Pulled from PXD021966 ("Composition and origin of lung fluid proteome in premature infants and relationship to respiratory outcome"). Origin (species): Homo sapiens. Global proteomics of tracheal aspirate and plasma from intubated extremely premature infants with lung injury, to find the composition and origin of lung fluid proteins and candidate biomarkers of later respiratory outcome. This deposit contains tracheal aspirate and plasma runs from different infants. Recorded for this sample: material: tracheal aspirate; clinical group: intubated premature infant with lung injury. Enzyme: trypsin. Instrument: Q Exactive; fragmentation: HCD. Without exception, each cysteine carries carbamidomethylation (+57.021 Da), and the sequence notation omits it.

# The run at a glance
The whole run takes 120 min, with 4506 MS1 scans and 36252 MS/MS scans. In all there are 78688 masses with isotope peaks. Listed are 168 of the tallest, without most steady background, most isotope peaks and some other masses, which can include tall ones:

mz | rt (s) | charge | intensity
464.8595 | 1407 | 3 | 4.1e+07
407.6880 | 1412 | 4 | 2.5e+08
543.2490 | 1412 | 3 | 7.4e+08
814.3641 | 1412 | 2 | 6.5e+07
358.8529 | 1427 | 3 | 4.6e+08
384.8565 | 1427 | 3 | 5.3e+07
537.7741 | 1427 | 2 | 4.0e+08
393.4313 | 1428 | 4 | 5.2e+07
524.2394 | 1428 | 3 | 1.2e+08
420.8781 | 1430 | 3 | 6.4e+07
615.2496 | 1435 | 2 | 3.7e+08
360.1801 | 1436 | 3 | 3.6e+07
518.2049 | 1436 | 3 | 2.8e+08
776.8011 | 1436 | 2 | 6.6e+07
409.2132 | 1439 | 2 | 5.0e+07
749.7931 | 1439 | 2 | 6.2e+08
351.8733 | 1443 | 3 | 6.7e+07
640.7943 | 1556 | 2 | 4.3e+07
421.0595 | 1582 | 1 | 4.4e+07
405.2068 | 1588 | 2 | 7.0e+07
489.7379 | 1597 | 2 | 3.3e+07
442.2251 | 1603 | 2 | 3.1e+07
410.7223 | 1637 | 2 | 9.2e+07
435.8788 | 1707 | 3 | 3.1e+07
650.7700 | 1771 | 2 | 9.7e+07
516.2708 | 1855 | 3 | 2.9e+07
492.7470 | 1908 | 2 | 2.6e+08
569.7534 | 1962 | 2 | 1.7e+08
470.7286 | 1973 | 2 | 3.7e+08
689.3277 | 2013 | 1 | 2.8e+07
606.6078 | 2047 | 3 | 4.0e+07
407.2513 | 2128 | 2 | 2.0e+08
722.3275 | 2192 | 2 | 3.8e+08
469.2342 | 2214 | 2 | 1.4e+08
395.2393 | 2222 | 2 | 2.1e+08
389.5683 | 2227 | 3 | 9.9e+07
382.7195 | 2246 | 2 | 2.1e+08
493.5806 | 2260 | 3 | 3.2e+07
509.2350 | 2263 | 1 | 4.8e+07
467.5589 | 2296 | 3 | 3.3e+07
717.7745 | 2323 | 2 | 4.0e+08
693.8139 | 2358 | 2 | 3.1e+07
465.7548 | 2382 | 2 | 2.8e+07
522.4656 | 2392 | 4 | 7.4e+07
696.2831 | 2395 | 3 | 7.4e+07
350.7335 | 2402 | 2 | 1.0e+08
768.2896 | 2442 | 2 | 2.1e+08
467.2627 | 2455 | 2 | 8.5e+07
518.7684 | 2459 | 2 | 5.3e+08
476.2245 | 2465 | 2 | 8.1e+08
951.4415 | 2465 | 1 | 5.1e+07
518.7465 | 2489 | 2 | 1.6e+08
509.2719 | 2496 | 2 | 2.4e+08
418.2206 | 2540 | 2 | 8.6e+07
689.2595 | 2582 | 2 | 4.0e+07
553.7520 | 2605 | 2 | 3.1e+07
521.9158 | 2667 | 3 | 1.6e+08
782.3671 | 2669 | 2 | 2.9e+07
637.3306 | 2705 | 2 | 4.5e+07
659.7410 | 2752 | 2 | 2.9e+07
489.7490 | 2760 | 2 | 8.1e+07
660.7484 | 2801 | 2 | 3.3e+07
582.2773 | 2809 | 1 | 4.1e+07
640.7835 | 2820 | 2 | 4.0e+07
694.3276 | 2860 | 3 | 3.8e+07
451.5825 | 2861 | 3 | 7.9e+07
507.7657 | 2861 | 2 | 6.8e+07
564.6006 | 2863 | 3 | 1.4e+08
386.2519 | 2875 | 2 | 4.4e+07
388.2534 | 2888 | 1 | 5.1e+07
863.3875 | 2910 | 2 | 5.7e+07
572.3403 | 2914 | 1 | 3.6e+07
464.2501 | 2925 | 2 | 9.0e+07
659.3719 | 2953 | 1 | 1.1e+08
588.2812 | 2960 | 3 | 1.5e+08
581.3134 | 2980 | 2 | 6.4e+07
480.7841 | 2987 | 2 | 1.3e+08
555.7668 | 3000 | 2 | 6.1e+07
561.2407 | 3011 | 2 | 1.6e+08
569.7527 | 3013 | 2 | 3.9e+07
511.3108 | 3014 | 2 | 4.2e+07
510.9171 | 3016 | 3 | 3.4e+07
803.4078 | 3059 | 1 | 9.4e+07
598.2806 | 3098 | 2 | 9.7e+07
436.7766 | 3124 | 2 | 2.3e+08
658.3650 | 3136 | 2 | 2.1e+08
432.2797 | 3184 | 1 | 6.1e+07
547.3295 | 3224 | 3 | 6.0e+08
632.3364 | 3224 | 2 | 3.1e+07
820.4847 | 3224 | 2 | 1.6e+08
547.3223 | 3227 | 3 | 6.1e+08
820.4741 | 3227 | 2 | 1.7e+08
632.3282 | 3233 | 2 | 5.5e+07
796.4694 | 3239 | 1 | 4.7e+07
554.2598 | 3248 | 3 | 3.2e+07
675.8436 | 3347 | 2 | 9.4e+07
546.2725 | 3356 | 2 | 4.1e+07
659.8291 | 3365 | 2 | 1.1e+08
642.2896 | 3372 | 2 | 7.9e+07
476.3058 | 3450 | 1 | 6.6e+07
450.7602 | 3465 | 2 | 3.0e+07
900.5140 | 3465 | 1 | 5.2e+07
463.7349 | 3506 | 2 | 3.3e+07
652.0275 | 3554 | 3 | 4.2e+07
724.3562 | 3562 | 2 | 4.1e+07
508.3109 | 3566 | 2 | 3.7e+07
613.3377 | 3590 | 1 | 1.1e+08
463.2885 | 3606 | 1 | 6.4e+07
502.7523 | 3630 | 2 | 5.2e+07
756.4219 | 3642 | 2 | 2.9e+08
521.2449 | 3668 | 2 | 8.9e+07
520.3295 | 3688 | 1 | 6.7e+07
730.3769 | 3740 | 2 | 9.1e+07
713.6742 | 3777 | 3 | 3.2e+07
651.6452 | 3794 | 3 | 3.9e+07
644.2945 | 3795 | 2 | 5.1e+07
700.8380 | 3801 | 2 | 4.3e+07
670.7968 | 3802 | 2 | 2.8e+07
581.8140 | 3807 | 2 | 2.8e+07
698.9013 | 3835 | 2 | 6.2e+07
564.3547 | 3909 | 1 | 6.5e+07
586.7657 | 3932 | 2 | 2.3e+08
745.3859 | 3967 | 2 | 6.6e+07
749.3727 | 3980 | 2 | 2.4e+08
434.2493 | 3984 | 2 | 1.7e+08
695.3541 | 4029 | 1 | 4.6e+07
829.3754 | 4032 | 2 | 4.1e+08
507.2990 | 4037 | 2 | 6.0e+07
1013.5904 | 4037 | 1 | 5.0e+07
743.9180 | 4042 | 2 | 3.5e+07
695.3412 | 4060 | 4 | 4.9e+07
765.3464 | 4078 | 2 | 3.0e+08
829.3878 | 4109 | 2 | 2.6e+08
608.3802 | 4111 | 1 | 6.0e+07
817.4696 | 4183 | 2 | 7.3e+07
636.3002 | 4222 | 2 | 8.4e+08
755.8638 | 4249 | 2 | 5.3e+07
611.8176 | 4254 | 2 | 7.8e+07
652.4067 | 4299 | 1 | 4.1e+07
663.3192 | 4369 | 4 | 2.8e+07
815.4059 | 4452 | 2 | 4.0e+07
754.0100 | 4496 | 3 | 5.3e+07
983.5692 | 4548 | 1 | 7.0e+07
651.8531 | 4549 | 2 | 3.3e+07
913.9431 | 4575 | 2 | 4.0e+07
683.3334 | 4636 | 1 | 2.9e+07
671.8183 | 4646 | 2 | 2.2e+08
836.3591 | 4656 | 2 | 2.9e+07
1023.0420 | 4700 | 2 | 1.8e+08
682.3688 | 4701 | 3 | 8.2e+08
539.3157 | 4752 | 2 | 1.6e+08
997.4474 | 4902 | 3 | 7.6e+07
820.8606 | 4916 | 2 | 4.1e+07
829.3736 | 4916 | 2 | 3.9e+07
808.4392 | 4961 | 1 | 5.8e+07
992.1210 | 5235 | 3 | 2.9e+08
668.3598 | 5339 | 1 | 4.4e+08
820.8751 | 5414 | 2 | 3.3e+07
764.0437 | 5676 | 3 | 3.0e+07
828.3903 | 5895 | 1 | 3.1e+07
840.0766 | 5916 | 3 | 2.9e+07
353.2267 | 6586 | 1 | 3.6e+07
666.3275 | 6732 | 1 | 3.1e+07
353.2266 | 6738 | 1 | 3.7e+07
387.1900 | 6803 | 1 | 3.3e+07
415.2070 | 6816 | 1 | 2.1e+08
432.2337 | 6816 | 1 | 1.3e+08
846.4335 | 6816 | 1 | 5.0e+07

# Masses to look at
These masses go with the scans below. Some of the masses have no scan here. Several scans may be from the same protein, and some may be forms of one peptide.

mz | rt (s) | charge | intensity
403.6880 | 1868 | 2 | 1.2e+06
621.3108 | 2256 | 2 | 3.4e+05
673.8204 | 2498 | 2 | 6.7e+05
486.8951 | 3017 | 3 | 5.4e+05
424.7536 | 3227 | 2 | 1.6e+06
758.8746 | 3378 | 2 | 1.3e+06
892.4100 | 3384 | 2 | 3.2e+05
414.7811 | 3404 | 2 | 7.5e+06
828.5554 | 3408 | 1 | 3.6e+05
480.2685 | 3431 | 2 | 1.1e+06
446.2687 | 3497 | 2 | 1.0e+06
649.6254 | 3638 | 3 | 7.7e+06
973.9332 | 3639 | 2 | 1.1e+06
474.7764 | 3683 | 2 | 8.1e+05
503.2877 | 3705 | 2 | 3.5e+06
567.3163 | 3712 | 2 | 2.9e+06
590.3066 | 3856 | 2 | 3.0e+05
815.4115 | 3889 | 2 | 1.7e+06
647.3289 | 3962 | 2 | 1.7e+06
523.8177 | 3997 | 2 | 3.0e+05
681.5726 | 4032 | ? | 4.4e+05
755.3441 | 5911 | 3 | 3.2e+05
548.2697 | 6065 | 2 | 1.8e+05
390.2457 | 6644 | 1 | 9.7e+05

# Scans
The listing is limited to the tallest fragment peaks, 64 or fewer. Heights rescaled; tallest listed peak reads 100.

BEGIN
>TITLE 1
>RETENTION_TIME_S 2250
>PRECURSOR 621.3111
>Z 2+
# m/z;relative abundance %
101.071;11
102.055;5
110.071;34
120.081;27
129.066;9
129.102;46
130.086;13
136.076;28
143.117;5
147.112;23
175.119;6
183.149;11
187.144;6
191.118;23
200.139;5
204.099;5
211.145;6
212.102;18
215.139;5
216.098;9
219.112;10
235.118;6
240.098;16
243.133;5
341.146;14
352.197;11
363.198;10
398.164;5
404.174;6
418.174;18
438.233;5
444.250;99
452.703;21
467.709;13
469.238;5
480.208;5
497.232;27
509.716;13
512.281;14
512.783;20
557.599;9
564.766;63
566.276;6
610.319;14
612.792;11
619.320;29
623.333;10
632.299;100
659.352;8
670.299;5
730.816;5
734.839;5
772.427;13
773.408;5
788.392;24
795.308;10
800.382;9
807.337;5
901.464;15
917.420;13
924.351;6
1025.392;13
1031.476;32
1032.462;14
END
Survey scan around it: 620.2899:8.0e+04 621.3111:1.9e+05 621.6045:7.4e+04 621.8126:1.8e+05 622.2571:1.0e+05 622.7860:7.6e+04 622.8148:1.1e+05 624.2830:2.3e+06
Possible sequences: {"IPNEGVPGDSTR": "99%"}
Marked peaks:
102.055,immonium E
175.119,y1
183.149,a2
211.145,b2
341.146,internal PNE
363.198,y3
398.164,internal PNEG
497.232,internal PNEGV
564.766,y11^2
610.319,b6
612.792,precursor-17^2
632.299,y6
788.392,y8
1031.476,y10

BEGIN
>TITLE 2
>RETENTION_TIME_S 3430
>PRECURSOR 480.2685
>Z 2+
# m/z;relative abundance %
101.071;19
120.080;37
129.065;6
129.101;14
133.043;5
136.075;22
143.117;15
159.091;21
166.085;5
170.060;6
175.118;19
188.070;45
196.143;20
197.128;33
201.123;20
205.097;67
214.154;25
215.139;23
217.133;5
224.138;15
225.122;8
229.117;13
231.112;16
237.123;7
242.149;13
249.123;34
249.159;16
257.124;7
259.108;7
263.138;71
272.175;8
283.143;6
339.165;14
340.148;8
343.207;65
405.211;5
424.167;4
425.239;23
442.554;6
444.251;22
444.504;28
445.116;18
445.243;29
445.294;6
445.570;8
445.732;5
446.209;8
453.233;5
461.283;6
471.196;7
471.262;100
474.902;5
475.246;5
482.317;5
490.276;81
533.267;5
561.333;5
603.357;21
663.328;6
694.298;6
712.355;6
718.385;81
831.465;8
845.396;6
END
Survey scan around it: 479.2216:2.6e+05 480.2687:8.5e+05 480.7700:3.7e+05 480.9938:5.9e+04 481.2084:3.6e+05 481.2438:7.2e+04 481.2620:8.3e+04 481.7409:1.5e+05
Possible sequences: {"QLDIFPAR": "99%"}
Marked peaks:
101.071,a1
120.080,immonium F
175.118,y1
201.123,internal LD-28
214.154,a2
224.138,b2-18
225.122,b2-17
229.117,internal LD
242.149,b2
339.165,b3-18
340.148,b3-17
343.207,y3
453.233,b4-17
471.262,precursor-18^2
490.276,y4
603.357,y5
718.385,y6
831.465,y7

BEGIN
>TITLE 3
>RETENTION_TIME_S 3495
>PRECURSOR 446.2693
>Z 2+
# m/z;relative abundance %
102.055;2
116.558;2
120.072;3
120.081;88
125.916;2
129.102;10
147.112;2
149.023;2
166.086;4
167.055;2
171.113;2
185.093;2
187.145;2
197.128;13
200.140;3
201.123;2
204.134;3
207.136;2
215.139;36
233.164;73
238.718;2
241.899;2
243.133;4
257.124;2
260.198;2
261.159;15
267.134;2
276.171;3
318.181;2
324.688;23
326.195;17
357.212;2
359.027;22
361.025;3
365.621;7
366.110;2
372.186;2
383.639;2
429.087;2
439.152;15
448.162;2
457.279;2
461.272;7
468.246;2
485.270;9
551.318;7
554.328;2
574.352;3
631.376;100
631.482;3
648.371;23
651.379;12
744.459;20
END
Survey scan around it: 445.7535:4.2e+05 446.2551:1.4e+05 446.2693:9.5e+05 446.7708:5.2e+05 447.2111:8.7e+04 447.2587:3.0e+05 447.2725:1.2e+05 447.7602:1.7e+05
Possible sequences: {"FLGLSNIK": "99%"}
Marked peaks:
120.081,immonium F
129.102,y1-18
147.112,y1
171.113,internal LG
201.123,internal LS
233.164,a2
260.198,y2
261.159,b2
318.181,b3
357.212,y3-17
372.186,internal GLSN
461.272,y4
574.352,y5
631.376,y6
744.459,y7

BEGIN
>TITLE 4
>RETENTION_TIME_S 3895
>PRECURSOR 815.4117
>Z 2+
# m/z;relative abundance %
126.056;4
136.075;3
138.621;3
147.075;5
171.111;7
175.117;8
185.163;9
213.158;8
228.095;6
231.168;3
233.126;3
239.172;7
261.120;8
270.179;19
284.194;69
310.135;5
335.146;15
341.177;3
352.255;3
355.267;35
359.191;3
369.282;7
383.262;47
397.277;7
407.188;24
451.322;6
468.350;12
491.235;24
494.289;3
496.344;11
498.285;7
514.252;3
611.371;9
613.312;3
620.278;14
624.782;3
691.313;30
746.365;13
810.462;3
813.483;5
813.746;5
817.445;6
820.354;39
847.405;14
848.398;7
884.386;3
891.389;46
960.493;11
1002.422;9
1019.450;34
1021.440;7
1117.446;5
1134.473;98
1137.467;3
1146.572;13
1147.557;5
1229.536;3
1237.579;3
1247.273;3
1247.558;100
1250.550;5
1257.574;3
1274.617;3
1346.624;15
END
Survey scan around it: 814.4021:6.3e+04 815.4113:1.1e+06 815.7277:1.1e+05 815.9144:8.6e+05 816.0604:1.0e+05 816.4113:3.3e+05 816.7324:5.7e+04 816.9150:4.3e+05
Possible sequences: {"LGLVLDQAEAEGVCR": "99%"}
Marked peaks:
171.111,b2
175.117,y1
185.163,internal LV-28
213.158,internal LV
270.179,internal GLV
284.194,b3
335.146,y2
355.267,a4
383.262,b4
468.350,a5
491.235,y4
496.344,b5
611.371,b6
620.278,y5
691.313,y6
810.462,b8
820.354,y7
891.389,y8
1002.422,y9-17
1019.450,y9
1117.446,y10-17
1134.473,y10
1229.536,y11-18
1247.558,y11
1346.624,y12

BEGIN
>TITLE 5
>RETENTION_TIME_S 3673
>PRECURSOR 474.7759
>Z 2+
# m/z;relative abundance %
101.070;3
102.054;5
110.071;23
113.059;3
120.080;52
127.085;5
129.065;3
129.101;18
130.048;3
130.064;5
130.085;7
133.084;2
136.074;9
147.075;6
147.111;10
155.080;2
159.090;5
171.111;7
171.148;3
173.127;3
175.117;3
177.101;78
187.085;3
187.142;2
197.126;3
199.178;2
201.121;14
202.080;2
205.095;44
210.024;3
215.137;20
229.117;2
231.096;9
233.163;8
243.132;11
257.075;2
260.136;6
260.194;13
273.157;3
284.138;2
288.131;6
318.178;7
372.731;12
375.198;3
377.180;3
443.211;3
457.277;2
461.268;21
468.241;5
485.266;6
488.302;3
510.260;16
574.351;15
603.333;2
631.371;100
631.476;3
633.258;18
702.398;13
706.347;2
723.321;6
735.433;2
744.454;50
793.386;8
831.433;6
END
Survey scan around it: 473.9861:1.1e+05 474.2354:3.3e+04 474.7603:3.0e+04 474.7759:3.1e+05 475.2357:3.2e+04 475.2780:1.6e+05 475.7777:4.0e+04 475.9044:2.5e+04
Compared with scan 3, the neutral mass is about 57.01 Da heavier. Recurring here: that scan's y1, y2, y4, y5, y6 and y7. Shifted by that mass: scan 3's b2 to 318.178 (b3 here), b3 to 375.198 (b4 here).
Possible sequences: {"GFLGLSNIK": "99%"}
Marked peaks:
120.080,immonium F
129.101,y1-18
130.085,y1-17
147.111,y1
171.111,internal LG
173.127,internal LS-28
177.101,a2
187.085,b2-18
201.121,internal LS
202.080,internal SN
205.095,b2
260.194,y2
318.178,b3
372.731,y7^2
375.198,b4
461.268,y4
574.351,y5
631.371,y6
744.454,y7

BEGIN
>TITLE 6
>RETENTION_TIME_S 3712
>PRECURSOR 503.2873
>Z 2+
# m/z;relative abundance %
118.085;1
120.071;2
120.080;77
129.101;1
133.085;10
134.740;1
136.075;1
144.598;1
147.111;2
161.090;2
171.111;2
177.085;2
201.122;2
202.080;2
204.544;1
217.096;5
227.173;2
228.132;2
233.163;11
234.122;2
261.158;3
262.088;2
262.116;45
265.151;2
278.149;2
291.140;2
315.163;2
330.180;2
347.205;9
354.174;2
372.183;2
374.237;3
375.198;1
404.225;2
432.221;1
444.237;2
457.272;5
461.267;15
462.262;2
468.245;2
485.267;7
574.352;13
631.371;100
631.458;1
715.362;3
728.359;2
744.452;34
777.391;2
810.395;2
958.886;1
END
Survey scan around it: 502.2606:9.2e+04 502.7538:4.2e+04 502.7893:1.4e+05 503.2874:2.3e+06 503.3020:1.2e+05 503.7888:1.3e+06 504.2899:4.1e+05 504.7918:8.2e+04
Relative to scan 5, the neutral mass is about 57.02 Da heavier. Recurring here: that scan's y1, y4, y5, y6 and y7. Moved by the same mass: that scan's b2 to 262.116 (b3 here), b3 to 375.198 (b4 here), b4 to 432.221 (b5 here).
Possible sequences: {"GGFLGLSNIK": "99%"}
Marked peaks:
120.080,immonium F
129.101,y1-18
147.111,y1
171.111,internal LG
201.122,internal LS
202.080,internal SN
228.132,internal NI
233.163,internal FL-28
234.122,a3
261.158,internal FL
262.116,b3
315.163,internal LSN
347.205,a4
372.183,internal GLSN
374.237,y3
375.198,b4
404.225,a5
432.221,b5
444.237,y4-17
461.267,y4
574.352,y5
631.371,y6
728.359,b8-18
744.452,y7

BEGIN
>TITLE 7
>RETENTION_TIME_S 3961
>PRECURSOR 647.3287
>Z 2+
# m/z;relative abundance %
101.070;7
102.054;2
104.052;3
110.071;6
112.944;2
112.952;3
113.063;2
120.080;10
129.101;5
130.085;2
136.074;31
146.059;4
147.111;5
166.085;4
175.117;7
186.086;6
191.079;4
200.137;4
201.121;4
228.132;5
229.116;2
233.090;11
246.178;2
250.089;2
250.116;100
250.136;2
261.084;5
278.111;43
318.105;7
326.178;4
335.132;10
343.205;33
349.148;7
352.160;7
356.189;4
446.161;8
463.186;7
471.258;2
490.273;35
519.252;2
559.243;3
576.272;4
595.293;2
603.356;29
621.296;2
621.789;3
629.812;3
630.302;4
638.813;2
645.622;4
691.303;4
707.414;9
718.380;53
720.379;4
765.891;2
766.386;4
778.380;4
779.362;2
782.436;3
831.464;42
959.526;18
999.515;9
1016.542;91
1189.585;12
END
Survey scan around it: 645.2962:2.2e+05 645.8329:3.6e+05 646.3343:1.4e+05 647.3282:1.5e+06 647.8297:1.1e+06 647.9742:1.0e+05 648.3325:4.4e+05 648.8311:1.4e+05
Relative to scan 2, the neutral mass is about 334.12 Da heavier. The peaks in common include that scan's y1, y3, y4, y5, y6 and y7. Moved by the same mass: scan 2's b2 to 576.272 (b5 here).
Possible sequences: {"NYGQLDIFPAR": "99%"}
Marked peaks:
101.070,immonium Q
120.080,immonium F
136.074,immonium Y
175.117,y1
186.086,internal GQ
201.121,internal LD-28
229.116,internal LD
250.116,a2
261.084,b2-17
278.111,b2
318.105,b3-17
326.178,y3-17
335.132,b3
343.205,y3
349.148,internal YGQ
446.161,b4-17
463.186,b4
471.258,y8-18^2
490.273,y4
559.243,b5-17
576.272,b5
603.356,y5
638.813,precursor-17^2
691.303,b6
718.380,y6
831.464,y7
959.526,y8
999.515,y9-17
1016.542,y9

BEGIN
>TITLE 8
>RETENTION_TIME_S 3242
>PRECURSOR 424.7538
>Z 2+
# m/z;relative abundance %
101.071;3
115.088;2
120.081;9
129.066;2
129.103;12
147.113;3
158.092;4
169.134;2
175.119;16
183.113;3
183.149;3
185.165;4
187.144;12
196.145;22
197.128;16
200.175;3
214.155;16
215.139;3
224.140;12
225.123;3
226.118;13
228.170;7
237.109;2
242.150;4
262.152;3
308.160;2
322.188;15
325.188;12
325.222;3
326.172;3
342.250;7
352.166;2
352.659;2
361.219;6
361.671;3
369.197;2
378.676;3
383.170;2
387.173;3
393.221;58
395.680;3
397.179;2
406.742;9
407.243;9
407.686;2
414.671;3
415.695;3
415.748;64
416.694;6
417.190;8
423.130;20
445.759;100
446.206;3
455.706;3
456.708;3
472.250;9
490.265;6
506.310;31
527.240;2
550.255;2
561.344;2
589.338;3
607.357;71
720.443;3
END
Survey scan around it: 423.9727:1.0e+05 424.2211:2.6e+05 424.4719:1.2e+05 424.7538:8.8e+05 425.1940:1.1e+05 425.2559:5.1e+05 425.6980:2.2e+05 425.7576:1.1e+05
Possible sequences: {"QLTLAFR": "99%"}
Marked peaks:
101.071,a1
120.081,immonium F
158.092,y1-17
175.119,y1
187.144,internal LT-28
197.128,internal LT-18
214.155,a2
215.139,internal LT
224.140,b2-18
225.123,b2-17
242.150,b2
322.188,y2
325.188,b3-18
326.172,b3-17
393.221,y3
415.748,precursor-18^2
506.310,y4
607.357,y5
720.443,y6

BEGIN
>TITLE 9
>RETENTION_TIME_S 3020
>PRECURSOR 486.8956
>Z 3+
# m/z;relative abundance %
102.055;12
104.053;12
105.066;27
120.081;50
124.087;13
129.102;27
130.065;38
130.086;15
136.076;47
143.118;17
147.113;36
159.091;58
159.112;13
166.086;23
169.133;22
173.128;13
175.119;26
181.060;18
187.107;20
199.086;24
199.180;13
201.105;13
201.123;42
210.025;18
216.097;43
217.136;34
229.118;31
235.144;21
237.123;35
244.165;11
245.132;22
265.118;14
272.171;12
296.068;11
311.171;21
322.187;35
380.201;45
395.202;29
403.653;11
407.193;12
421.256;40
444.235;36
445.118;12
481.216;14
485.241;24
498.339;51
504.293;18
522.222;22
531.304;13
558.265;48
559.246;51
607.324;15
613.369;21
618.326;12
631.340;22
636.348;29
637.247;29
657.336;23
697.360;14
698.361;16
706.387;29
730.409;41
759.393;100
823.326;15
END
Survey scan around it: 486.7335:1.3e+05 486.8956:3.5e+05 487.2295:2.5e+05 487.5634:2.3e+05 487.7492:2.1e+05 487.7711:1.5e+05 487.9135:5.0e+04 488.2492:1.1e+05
Possible sequences: {"DLIPMNDHNAYR": "30%"}
Marked peaks:
104.053,immonium M
136.076,immonium Y
175.119,y1
201.123,a2
229.118,b2
481.216,precursor-17^3
559.246,y9^2

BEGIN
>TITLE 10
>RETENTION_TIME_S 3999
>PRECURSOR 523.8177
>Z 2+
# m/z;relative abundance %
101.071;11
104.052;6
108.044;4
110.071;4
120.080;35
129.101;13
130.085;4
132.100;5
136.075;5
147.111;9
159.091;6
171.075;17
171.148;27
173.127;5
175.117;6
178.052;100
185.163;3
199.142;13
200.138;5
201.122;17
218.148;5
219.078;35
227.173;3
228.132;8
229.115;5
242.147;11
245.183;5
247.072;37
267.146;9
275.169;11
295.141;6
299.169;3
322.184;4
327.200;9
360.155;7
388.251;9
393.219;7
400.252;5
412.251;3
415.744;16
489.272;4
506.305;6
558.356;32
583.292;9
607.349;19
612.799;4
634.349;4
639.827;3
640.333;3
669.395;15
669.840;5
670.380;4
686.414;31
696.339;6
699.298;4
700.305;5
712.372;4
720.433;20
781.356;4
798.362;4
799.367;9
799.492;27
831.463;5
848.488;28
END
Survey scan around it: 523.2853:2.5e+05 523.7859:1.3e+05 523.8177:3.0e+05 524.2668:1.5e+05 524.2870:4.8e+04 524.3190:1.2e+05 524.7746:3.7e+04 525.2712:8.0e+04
Compared with scan 8, the neutral mass is about 198.13 Da heavier. Recurring here: that scan's y1, y2, y3, y4, y5 and y6.
Possible sequences: {"VVQLTLAFR": "99%"}
Marked peaks:
101.071,immonium Q
120.080,immonium F
171.148,a2
175.117,y1
199.142,b2
322.184,y2
327.200,b3
393.219,y3
415.744,y7-18^2
506.305,y4
607.349,y5
720.433,y6
831.463,y7-17
848.488,y7

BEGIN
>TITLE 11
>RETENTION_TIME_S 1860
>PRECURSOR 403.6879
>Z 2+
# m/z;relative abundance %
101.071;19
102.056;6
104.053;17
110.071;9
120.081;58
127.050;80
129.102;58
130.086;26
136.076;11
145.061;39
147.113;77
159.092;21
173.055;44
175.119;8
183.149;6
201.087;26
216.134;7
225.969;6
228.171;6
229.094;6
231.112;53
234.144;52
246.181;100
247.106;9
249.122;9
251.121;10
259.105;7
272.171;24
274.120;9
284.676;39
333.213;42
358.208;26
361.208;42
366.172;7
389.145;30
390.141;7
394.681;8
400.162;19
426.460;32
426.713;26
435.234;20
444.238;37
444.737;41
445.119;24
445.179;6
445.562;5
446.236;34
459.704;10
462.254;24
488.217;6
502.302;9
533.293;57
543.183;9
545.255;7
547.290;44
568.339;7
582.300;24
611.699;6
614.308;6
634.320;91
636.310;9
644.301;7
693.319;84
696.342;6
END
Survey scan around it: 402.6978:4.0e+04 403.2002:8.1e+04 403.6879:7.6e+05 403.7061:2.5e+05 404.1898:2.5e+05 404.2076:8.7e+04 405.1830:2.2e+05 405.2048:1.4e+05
Possible sequences: {"GDSWDVK": "99%"}
Marked peaks:
129.102,y1-18
130.086,y1-17
145.061,a2
147.113,y1
159.092,immonium W
173.055,b2
228.171,y2-18
246.181,y2
361.208,y3
366.172,y6-18^2
389.145,internal DSW
394.681,precursor-18^2
488.217,internal SWDV
543.183,b5-18
547.290,y4
634.320,y5

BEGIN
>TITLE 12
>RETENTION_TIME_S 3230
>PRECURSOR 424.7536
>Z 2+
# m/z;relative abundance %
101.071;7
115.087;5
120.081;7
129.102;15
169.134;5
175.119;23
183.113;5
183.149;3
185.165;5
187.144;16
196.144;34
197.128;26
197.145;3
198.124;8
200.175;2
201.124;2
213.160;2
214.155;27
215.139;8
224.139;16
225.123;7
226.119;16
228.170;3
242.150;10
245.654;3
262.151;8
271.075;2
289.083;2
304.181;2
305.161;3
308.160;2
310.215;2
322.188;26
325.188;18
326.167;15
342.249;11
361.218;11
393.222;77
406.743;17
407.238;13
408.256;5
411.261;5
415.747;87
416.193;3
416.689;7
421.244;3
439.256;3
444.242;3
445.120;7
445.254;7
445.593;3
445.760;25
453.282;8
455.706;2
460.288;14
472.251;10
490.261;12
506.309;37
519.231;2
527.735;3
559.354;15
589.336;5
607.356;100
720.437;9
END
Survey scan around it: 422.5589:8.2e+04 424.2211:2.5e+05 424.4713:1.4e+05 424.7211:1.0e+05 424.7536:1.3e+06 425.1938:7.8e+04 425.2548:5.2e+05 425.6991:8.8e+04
Same precursor as scan 8 and at about the same time. The peaks in common include that scan's b2, y1, y2, y3, y4, y5 and y6.
Possible sequences: {"QLTLAFR": "99%"}
Marked peaks:
101.071,a1
120.081,immonium F
175.119,y1
187.144,internal LT-28
197.128,internal LT-18
214.155,a2
215.139,internal LT
224.139,b2-18
225.123,b2-17
242.150,b2
304.181,y5^2
305.161,y2-17
322.188,y2
325.188,b3-18
326.167,b3-17
393.222,y3
415.747,precursor-18^2
439.256,b4-17
506.309,y4
607.356,y5
720.437,y6

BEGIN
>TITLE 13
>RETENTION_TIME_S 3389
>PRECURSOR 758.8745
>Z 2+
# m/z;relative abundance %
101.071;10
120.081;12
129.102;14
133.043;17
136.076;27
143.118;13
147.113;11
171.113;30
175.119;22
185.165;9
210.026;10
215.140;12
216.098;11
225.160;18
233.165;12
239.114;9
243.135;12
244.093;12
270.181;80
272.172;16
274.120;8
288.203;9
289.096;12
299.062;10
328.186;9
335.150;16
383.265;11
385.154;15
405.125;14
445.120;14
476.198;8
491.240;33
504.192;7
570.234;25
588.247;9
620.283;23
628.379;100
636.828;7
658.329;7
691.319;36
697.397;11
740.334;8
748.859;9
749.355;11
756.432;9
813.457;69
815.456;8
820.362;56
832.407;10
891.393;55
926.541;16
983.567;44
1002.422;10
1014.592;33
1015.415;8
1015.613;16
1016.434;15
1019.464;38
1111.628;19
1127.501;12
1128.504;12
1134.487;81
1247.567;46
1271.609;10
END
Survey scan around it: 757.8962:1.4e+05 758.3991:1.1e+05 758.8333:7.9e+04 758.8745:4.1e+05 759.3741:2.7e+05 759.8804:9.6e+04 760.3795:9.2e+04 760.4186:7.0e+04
Relative to scan 4, this peptide measures about 113.07 Da lighter. Shared peaks include scan 4's y4, y5, y6, y7, y8, y9, y10 and y11. Shifted by that mass: that scan's b4 to 270.181 (b3 here), b5 to 383.265 (b4 here).
Possible sequences: {"GLVLDQAEAEGVCR": "99%"}
Marked peaks:
101.071,immonium Q
133.043,immonium C(cam)
143.118,a2
171.113,b2
175.119,y1
216.098,internal DQ-28
244.093,internal DQ
270.181,b3
328.186,internal VLD
335.150,y2
383.265,b4
491.240,y4
620.283,y5
691.319,y6
820.362,y7
891.393,y8
1002.422,y9-17
1019.464,y9
1134.487,y10
1247.567,y11

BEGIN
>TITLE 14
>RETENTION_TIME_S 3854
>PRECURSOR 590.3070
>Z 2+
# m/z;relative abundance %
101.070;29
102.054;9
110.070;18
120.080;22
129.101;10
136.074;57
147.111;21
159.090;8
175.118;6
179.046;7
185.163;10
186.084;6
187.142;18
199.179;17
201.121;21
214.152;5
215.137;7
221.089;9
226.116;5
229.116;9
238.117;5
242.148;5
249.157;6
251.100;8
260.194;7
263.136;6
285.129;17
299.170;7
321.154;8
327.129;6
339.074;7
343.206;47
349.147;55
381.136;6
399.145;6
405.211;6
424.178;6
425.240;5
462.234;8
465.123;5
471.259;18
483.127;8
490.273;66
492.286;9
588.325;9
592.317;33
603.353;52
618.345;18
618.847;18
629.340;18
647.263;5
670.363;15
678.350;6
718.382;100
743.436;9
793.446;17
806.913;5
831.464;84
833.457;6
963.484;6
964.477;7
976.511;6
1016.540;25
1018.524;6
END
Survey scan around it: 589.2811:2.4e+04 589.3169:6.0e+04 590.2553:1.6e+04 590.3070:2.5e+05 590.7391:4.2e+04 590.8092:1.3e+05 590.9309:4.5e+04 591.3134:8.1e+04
Compared with scan 7, this peptide measures about 114.04 Da lighter. The peaks in common include scan 7's y1, y3, y4, y5, y6, y7 and y9. Moved by the same mass: scan 7's b3 to 221.089 (b2 here), b4 to 349.147 (b3 here), b5 to 462.234 (b4 here).
Possible sequences: {"YGQLDIFPAR": "99%"}
Marked peaks:
101.070,immonium Q
120.080,immonium F
136.074,immonium Y
175.118,y1
186.084,internal GQ
201.121,internal LD-28
214.152,internal QL-28
221.089,b2
229.116,internal LD
242.148,internal QL
299.170,internal GQL
321.154,a3
343.206,y3
349.147,b3
462.234,b4
471.259,y8-18^2
490.273,y4
603.353,y5
718.382,y6
831.464,y7
1016.540,y9

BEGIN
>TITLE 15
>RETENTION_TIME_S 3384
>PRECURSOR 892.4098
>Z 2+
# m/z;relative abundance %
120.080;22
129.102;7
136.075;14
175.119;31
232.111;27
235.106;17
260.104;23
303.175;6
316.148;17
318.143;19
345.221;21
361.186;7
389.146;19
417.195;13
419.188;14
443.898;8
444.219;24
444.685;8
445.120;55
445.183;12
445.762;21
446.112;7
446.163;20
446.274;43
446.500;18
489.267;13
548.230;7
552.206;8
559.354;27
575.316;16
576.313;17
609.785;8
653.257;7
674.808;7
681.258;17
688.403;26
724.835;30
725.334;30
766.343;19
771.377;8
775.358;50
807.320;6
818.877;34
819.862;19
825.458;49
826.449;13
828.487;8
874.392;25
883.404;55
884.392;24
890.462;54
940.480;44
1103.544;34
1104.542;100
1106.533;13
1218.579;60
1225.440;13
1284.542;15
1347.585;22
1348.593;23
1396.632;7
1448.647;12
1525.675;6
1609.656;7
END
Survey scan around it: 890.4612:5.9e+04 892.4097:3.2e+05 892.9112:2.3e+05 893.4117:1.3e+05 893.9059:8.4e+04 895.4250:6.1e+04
Possible sequences: {"FSTTEDYDHEITGLR": "99%"}
Marked peaks:
120.080,immonium F
136.075,immonium Y
175.119,y1
235.106,b2
318.143,b3-18
345.221,y3
419.188,b4-18
446.274,y4
548.230,b5-18
559.354,y5
609.785,y10^2
688.403,y6
724.835,y12^2
725.334,y12^2 iso1
766.343,y13-18^2
775.358,y13^2
818.877,y14^2
825.458,y7
883.404,precursor-18^2
940.480,y8
1103.544,y9
1218.579,y10
1448.647,y12

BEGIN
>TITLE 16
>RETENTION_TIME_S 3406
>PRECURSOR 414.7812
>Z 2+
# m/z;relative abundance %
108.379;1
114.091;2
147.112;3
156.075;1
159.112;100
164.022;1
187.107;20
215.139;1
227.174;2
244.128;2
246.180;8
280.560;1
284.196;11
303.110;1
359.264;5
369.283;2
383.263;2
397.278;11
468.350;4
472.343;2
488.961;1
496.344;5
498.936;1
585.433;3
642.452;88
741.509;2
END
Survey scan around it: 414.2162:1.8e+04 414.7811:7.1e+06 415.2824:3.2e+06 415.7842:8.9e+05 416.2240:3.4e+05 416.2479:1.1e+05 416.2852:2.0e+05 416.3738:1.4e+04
Possible sequences: {"SVGLLLVK": "99%"}
Marked peaks:
147.112,y1
159.112,a2
187.107,b2
227.174,internal LL
244.128,b3
246.180,y2
284.196,internal GLL
359.264,y3
383.263,internal VGLL
397.278,internal GLLL
472.343,y4
585.433,y5
642.452,y6

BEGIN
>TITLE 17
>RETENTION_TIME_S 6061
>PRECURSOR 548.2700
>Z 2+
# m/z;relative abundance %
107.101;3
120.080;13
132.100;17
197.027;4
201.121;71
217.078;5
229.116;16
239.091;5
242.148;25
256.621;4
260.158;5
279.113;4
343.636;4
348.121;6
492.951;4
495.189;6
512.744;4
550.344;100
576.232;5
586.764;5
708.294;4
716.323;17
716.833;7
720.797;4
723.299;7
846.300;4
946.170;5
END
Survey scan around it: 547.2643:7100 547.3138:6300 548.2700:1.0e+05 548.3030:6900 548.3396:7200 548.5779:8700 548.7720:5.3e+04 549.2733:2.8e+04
Possible sequences: {"DISEMFLQI": "99%"}
Marked peaks:
120.080,immonium F
132.100,y1
201.121,a2
229.116,b2
242.148,y2-18
260.158,y2
348.121,internal SEM
495.189,internal SEMF
576.232,b5
723.299,b6

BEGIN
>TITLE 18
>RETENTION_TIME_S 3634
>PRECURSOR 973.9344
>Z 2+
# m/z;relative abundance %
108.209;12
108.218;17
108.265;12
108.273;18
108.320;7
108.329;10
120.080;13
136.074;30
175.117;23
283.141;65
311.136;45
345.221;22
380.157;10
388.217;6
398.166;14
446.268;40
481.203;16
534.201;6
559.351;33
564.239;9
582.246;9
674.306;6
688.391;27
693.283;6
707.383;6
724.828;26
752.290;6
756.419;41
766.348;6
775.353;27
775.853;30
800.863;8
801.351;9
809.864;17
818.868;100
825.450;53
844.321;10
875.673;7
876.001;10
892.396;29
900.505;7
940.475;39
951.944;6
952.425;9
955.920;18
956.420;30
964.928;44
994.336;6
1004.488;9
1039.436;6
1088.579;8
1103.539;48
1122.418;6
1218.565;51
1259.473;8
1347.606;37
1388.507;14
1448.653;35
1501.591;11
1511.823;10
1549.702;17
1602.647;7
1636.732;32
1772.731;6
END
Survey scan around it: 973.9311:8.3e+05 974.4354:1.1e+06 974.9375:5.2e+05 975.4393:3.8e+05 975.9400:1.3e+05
Against scan 15, this peptide measures about 163.05 Da heavier. Recurring here: that scan's y7, y8, y9, y10, y12, y12^2, y13^2 and y14^2. Moved by the same mass: scan 15's b2 to 398.166 (b3 here).
Possible sequences: {"YFSTTEDYDHEITGLR": "99%"}
Marked peaks:
120.080,immonium F
136.074,immonium Y
175.117,y1
283.141,a2
311.136,b2
345.221,y3
380.157,b3-18
398.166,b3
446.268,y4
481.203,b4-18
559.351,y5
582.246,b5-18
674.306,y11^2
688.391,y6
724.828,y12^2
766.348,y13-18^2
775.353,y13^2
775.853,y13^2 iso1
809.864,y14-18^2
818.868,y14^2
825.450,y7
844.321,b7
892.396,y15^2
940.475,y8
964.928,precursor-18^2
1103.539,y9
1122.418,b9
1218.565,y10
1259.473,b10
1347.606,y11
1388.507,b11
1448.653,y12
1501.591,b12
1549.702,y13
1602.647,b13
1636.732,y14

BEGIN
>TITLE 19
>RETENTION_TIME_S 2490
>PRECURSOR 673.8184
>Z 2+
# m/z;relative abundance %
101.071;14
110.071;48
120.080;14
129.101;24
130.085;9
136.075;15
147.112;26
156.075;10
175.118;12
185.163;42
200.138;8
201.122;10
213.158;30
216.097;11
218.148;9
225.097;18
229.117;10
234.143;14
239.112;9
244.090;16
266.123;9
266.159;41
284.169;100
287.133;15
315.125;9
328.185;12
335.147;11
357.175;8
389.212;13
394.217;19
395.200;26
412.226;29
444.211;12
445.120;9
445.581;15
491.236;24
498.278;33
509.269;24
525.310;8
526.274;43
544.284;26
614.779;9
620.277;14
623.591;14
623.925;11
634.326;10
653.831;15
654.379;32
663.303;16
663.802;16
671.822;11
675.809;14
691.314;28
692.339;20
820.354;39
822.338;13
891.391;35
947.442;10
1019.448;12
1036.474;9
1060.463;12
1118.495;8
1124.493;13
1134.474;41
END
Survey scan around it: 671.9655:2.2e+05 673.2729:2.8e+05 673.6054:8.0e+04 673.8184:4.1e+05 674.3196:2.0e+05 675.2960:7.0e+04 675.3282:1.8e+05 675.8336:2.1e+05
Against scan 13, the neutral mass is about 170.11 Da lighter. The peaks in common include that scan's y2, y4, y5, y6, y7, y8, y9 and y10. Moved by the same mass: that scan's b4 to 213.158 (b2 here).
Possible sequences: {"VLDQAEAEGVCR": "99%"}
Marked peaks:
101.071,immonium Q
175.118,y1
185.163,a2
213.158,b2
315.125,internal DQA
328.185,b3
335.147,y2
357.175,internal LDQ
491.236,y4
509.269,b5-18
620.277,y5
691.314,y6
820.354,y7
891.391,y8
1019.448,y9
1134.474,y10

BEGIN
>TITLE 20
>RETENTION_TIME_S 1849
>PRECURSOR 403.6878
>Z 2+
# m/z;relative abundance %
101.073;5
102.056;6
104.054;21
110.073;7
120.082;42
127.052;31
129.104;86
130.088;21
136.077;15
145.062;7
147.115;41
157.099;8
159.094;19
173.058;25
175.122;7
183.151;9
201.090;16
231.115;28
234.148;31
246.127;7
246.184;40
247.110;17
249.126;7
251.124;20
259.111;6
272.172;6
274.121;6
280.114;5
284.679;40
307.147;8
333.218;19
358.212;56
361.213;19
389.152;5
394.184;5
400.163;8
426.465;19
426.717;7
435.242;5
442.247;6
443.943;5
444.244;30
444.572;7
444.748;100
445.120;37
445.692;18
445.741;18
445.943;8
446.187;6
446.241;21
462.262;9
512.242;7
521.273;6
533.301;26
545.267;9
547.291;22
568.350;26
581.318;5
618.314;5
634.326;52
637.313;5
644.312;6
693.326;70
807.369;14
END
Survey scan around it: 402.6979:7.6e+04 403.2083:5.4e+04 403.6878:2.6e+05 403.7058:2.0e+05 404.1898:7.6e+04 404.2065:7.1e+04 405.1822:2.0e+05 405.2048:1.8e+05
Same precursor as scan 11 and at about the same time. The peaks in common include that scan's b2, y1, y2, y3, y4 and y5.
Possible sequences: {"GDSWDVK": "99%"}
Marked peaks:
129.104,y1-18
130.088,y1-17
145.062,a2
147.115,y1
159.094,immonium W
173.058,b2
246.184,y2
361.213,y3
547.291,y4
634.326,y5

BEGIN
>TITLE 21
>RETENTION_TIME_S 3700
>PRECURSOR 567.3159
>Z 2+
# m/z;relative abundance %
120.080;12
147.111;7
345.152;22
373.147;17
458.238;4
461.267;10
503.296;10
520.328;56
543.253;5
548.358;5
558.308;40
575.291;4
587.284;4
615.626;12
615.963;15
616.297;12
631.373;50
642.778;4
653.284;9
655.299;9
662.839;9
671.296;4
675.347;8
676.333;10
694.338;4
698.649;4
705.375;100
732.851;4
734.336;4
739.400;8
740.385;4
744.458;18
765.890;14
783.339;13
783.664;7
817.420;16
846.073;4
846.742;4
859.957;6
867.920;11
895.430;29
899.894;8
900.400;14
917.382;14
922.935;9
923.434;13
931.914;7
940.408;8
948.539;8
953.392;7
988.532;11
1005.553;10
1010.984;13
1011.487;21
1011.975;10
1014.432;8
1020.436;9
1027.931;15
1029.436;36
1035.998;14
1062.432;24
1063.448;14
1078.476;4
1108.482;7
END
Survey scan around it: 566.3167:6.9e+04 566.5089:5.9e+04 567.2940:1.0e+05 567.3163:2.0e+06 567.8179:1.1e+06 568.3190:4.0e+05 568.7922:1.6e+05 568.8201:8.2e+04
Against scan 6, the neutral mass is about 128.06 Da heavier. Recurring here: that scan's y1, y4, y6 and y7.
Possible sequences: {"QGGFLGLSNIK": "99%"}
Marked peaks:
120.080,immonium F
147.111,y1
373.147,b4-17
461.267,y4
503.296,y10^2
543.253,b6-17
558.308,precursor-18^2
631.373,y6
744.458,y7
948.539,y9
988.532,y10-17
1005.553,y10

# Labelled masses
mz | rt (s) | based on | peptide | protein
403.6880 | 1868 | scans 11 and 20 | GDSWDVK | ZG16B
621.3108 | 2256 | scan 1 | IPNEGVPGDSTR | MSMB
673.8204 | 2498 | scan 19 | VLDQAEAEGVCR | CAPS
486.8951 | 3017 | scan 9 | DLIPMNDHNAYR (only a guess) | B4GALT1, if the peptide is right
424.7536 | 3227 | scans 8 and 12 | QLTLAFR | MUC1
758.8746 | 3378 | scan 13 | GLVLDQAEAEGVCR | CAPS
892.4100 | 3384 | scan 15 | FSTTEDYDHEITGLR | ZG16B
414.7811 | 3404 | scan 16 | SVGLLLVK | ZG16B
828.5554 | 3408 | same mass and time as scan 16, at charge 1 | SVGLLLVK | ZG16B
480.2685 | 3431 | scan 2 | QLDIFPAR | MUC1
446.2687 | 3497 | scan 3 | FLGLSNIK | MUC1
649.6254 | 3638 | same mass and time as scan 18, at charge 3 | YFSTTEDYDHEITGLR | ZG16B
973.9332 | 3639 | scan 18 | YFSTTEDYDHEITGLR | ZG16B
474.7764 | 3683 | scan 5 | GFLGLSNIK | MUC1
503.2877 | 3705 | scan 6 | GGFLGLSNIK | MUC1
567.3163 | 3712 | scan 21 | QGGFLGLSNIK | MUC1
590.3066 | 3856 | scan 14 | YGQLDIFPAR | MUC1
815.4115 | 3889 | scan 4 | LGLVLDQAEAEGVCR | CAPS
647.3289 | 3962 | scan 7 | NYGQLDIFPAR | MUC1
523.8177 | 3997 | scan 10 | VVQLTLAFR | MUC1
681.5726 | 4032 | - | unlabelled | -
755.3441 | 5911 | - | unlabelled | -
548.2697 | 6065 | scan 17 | DISEMFLQI | MUC1
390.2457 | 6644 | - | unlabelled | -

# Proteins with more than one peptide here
- Scans 2, 3, 5, 6, 7, 8, 10, 12, 14, 17 and 21: 10 peptides of Mucin-1 (MUC1, P15941). These scans cover residues 1072-1080, 1083-1093, 1100-1108 and 1190-1200 of its 1255 residues.
- Scans 4, 13 and 19: 3 peptides of Calcyphosin (CAPS, Q13938). These scans cover residues 139-153 of its 275 residues.
- Scans 11, 15, 16, 18 and 20: 4 peptides of Pancreatic adenocarcinoma up-regulated factor (ZG16B, Q96DA0). These scans cover residues 27-42, 44-51 and 58-64 of its 172 residues.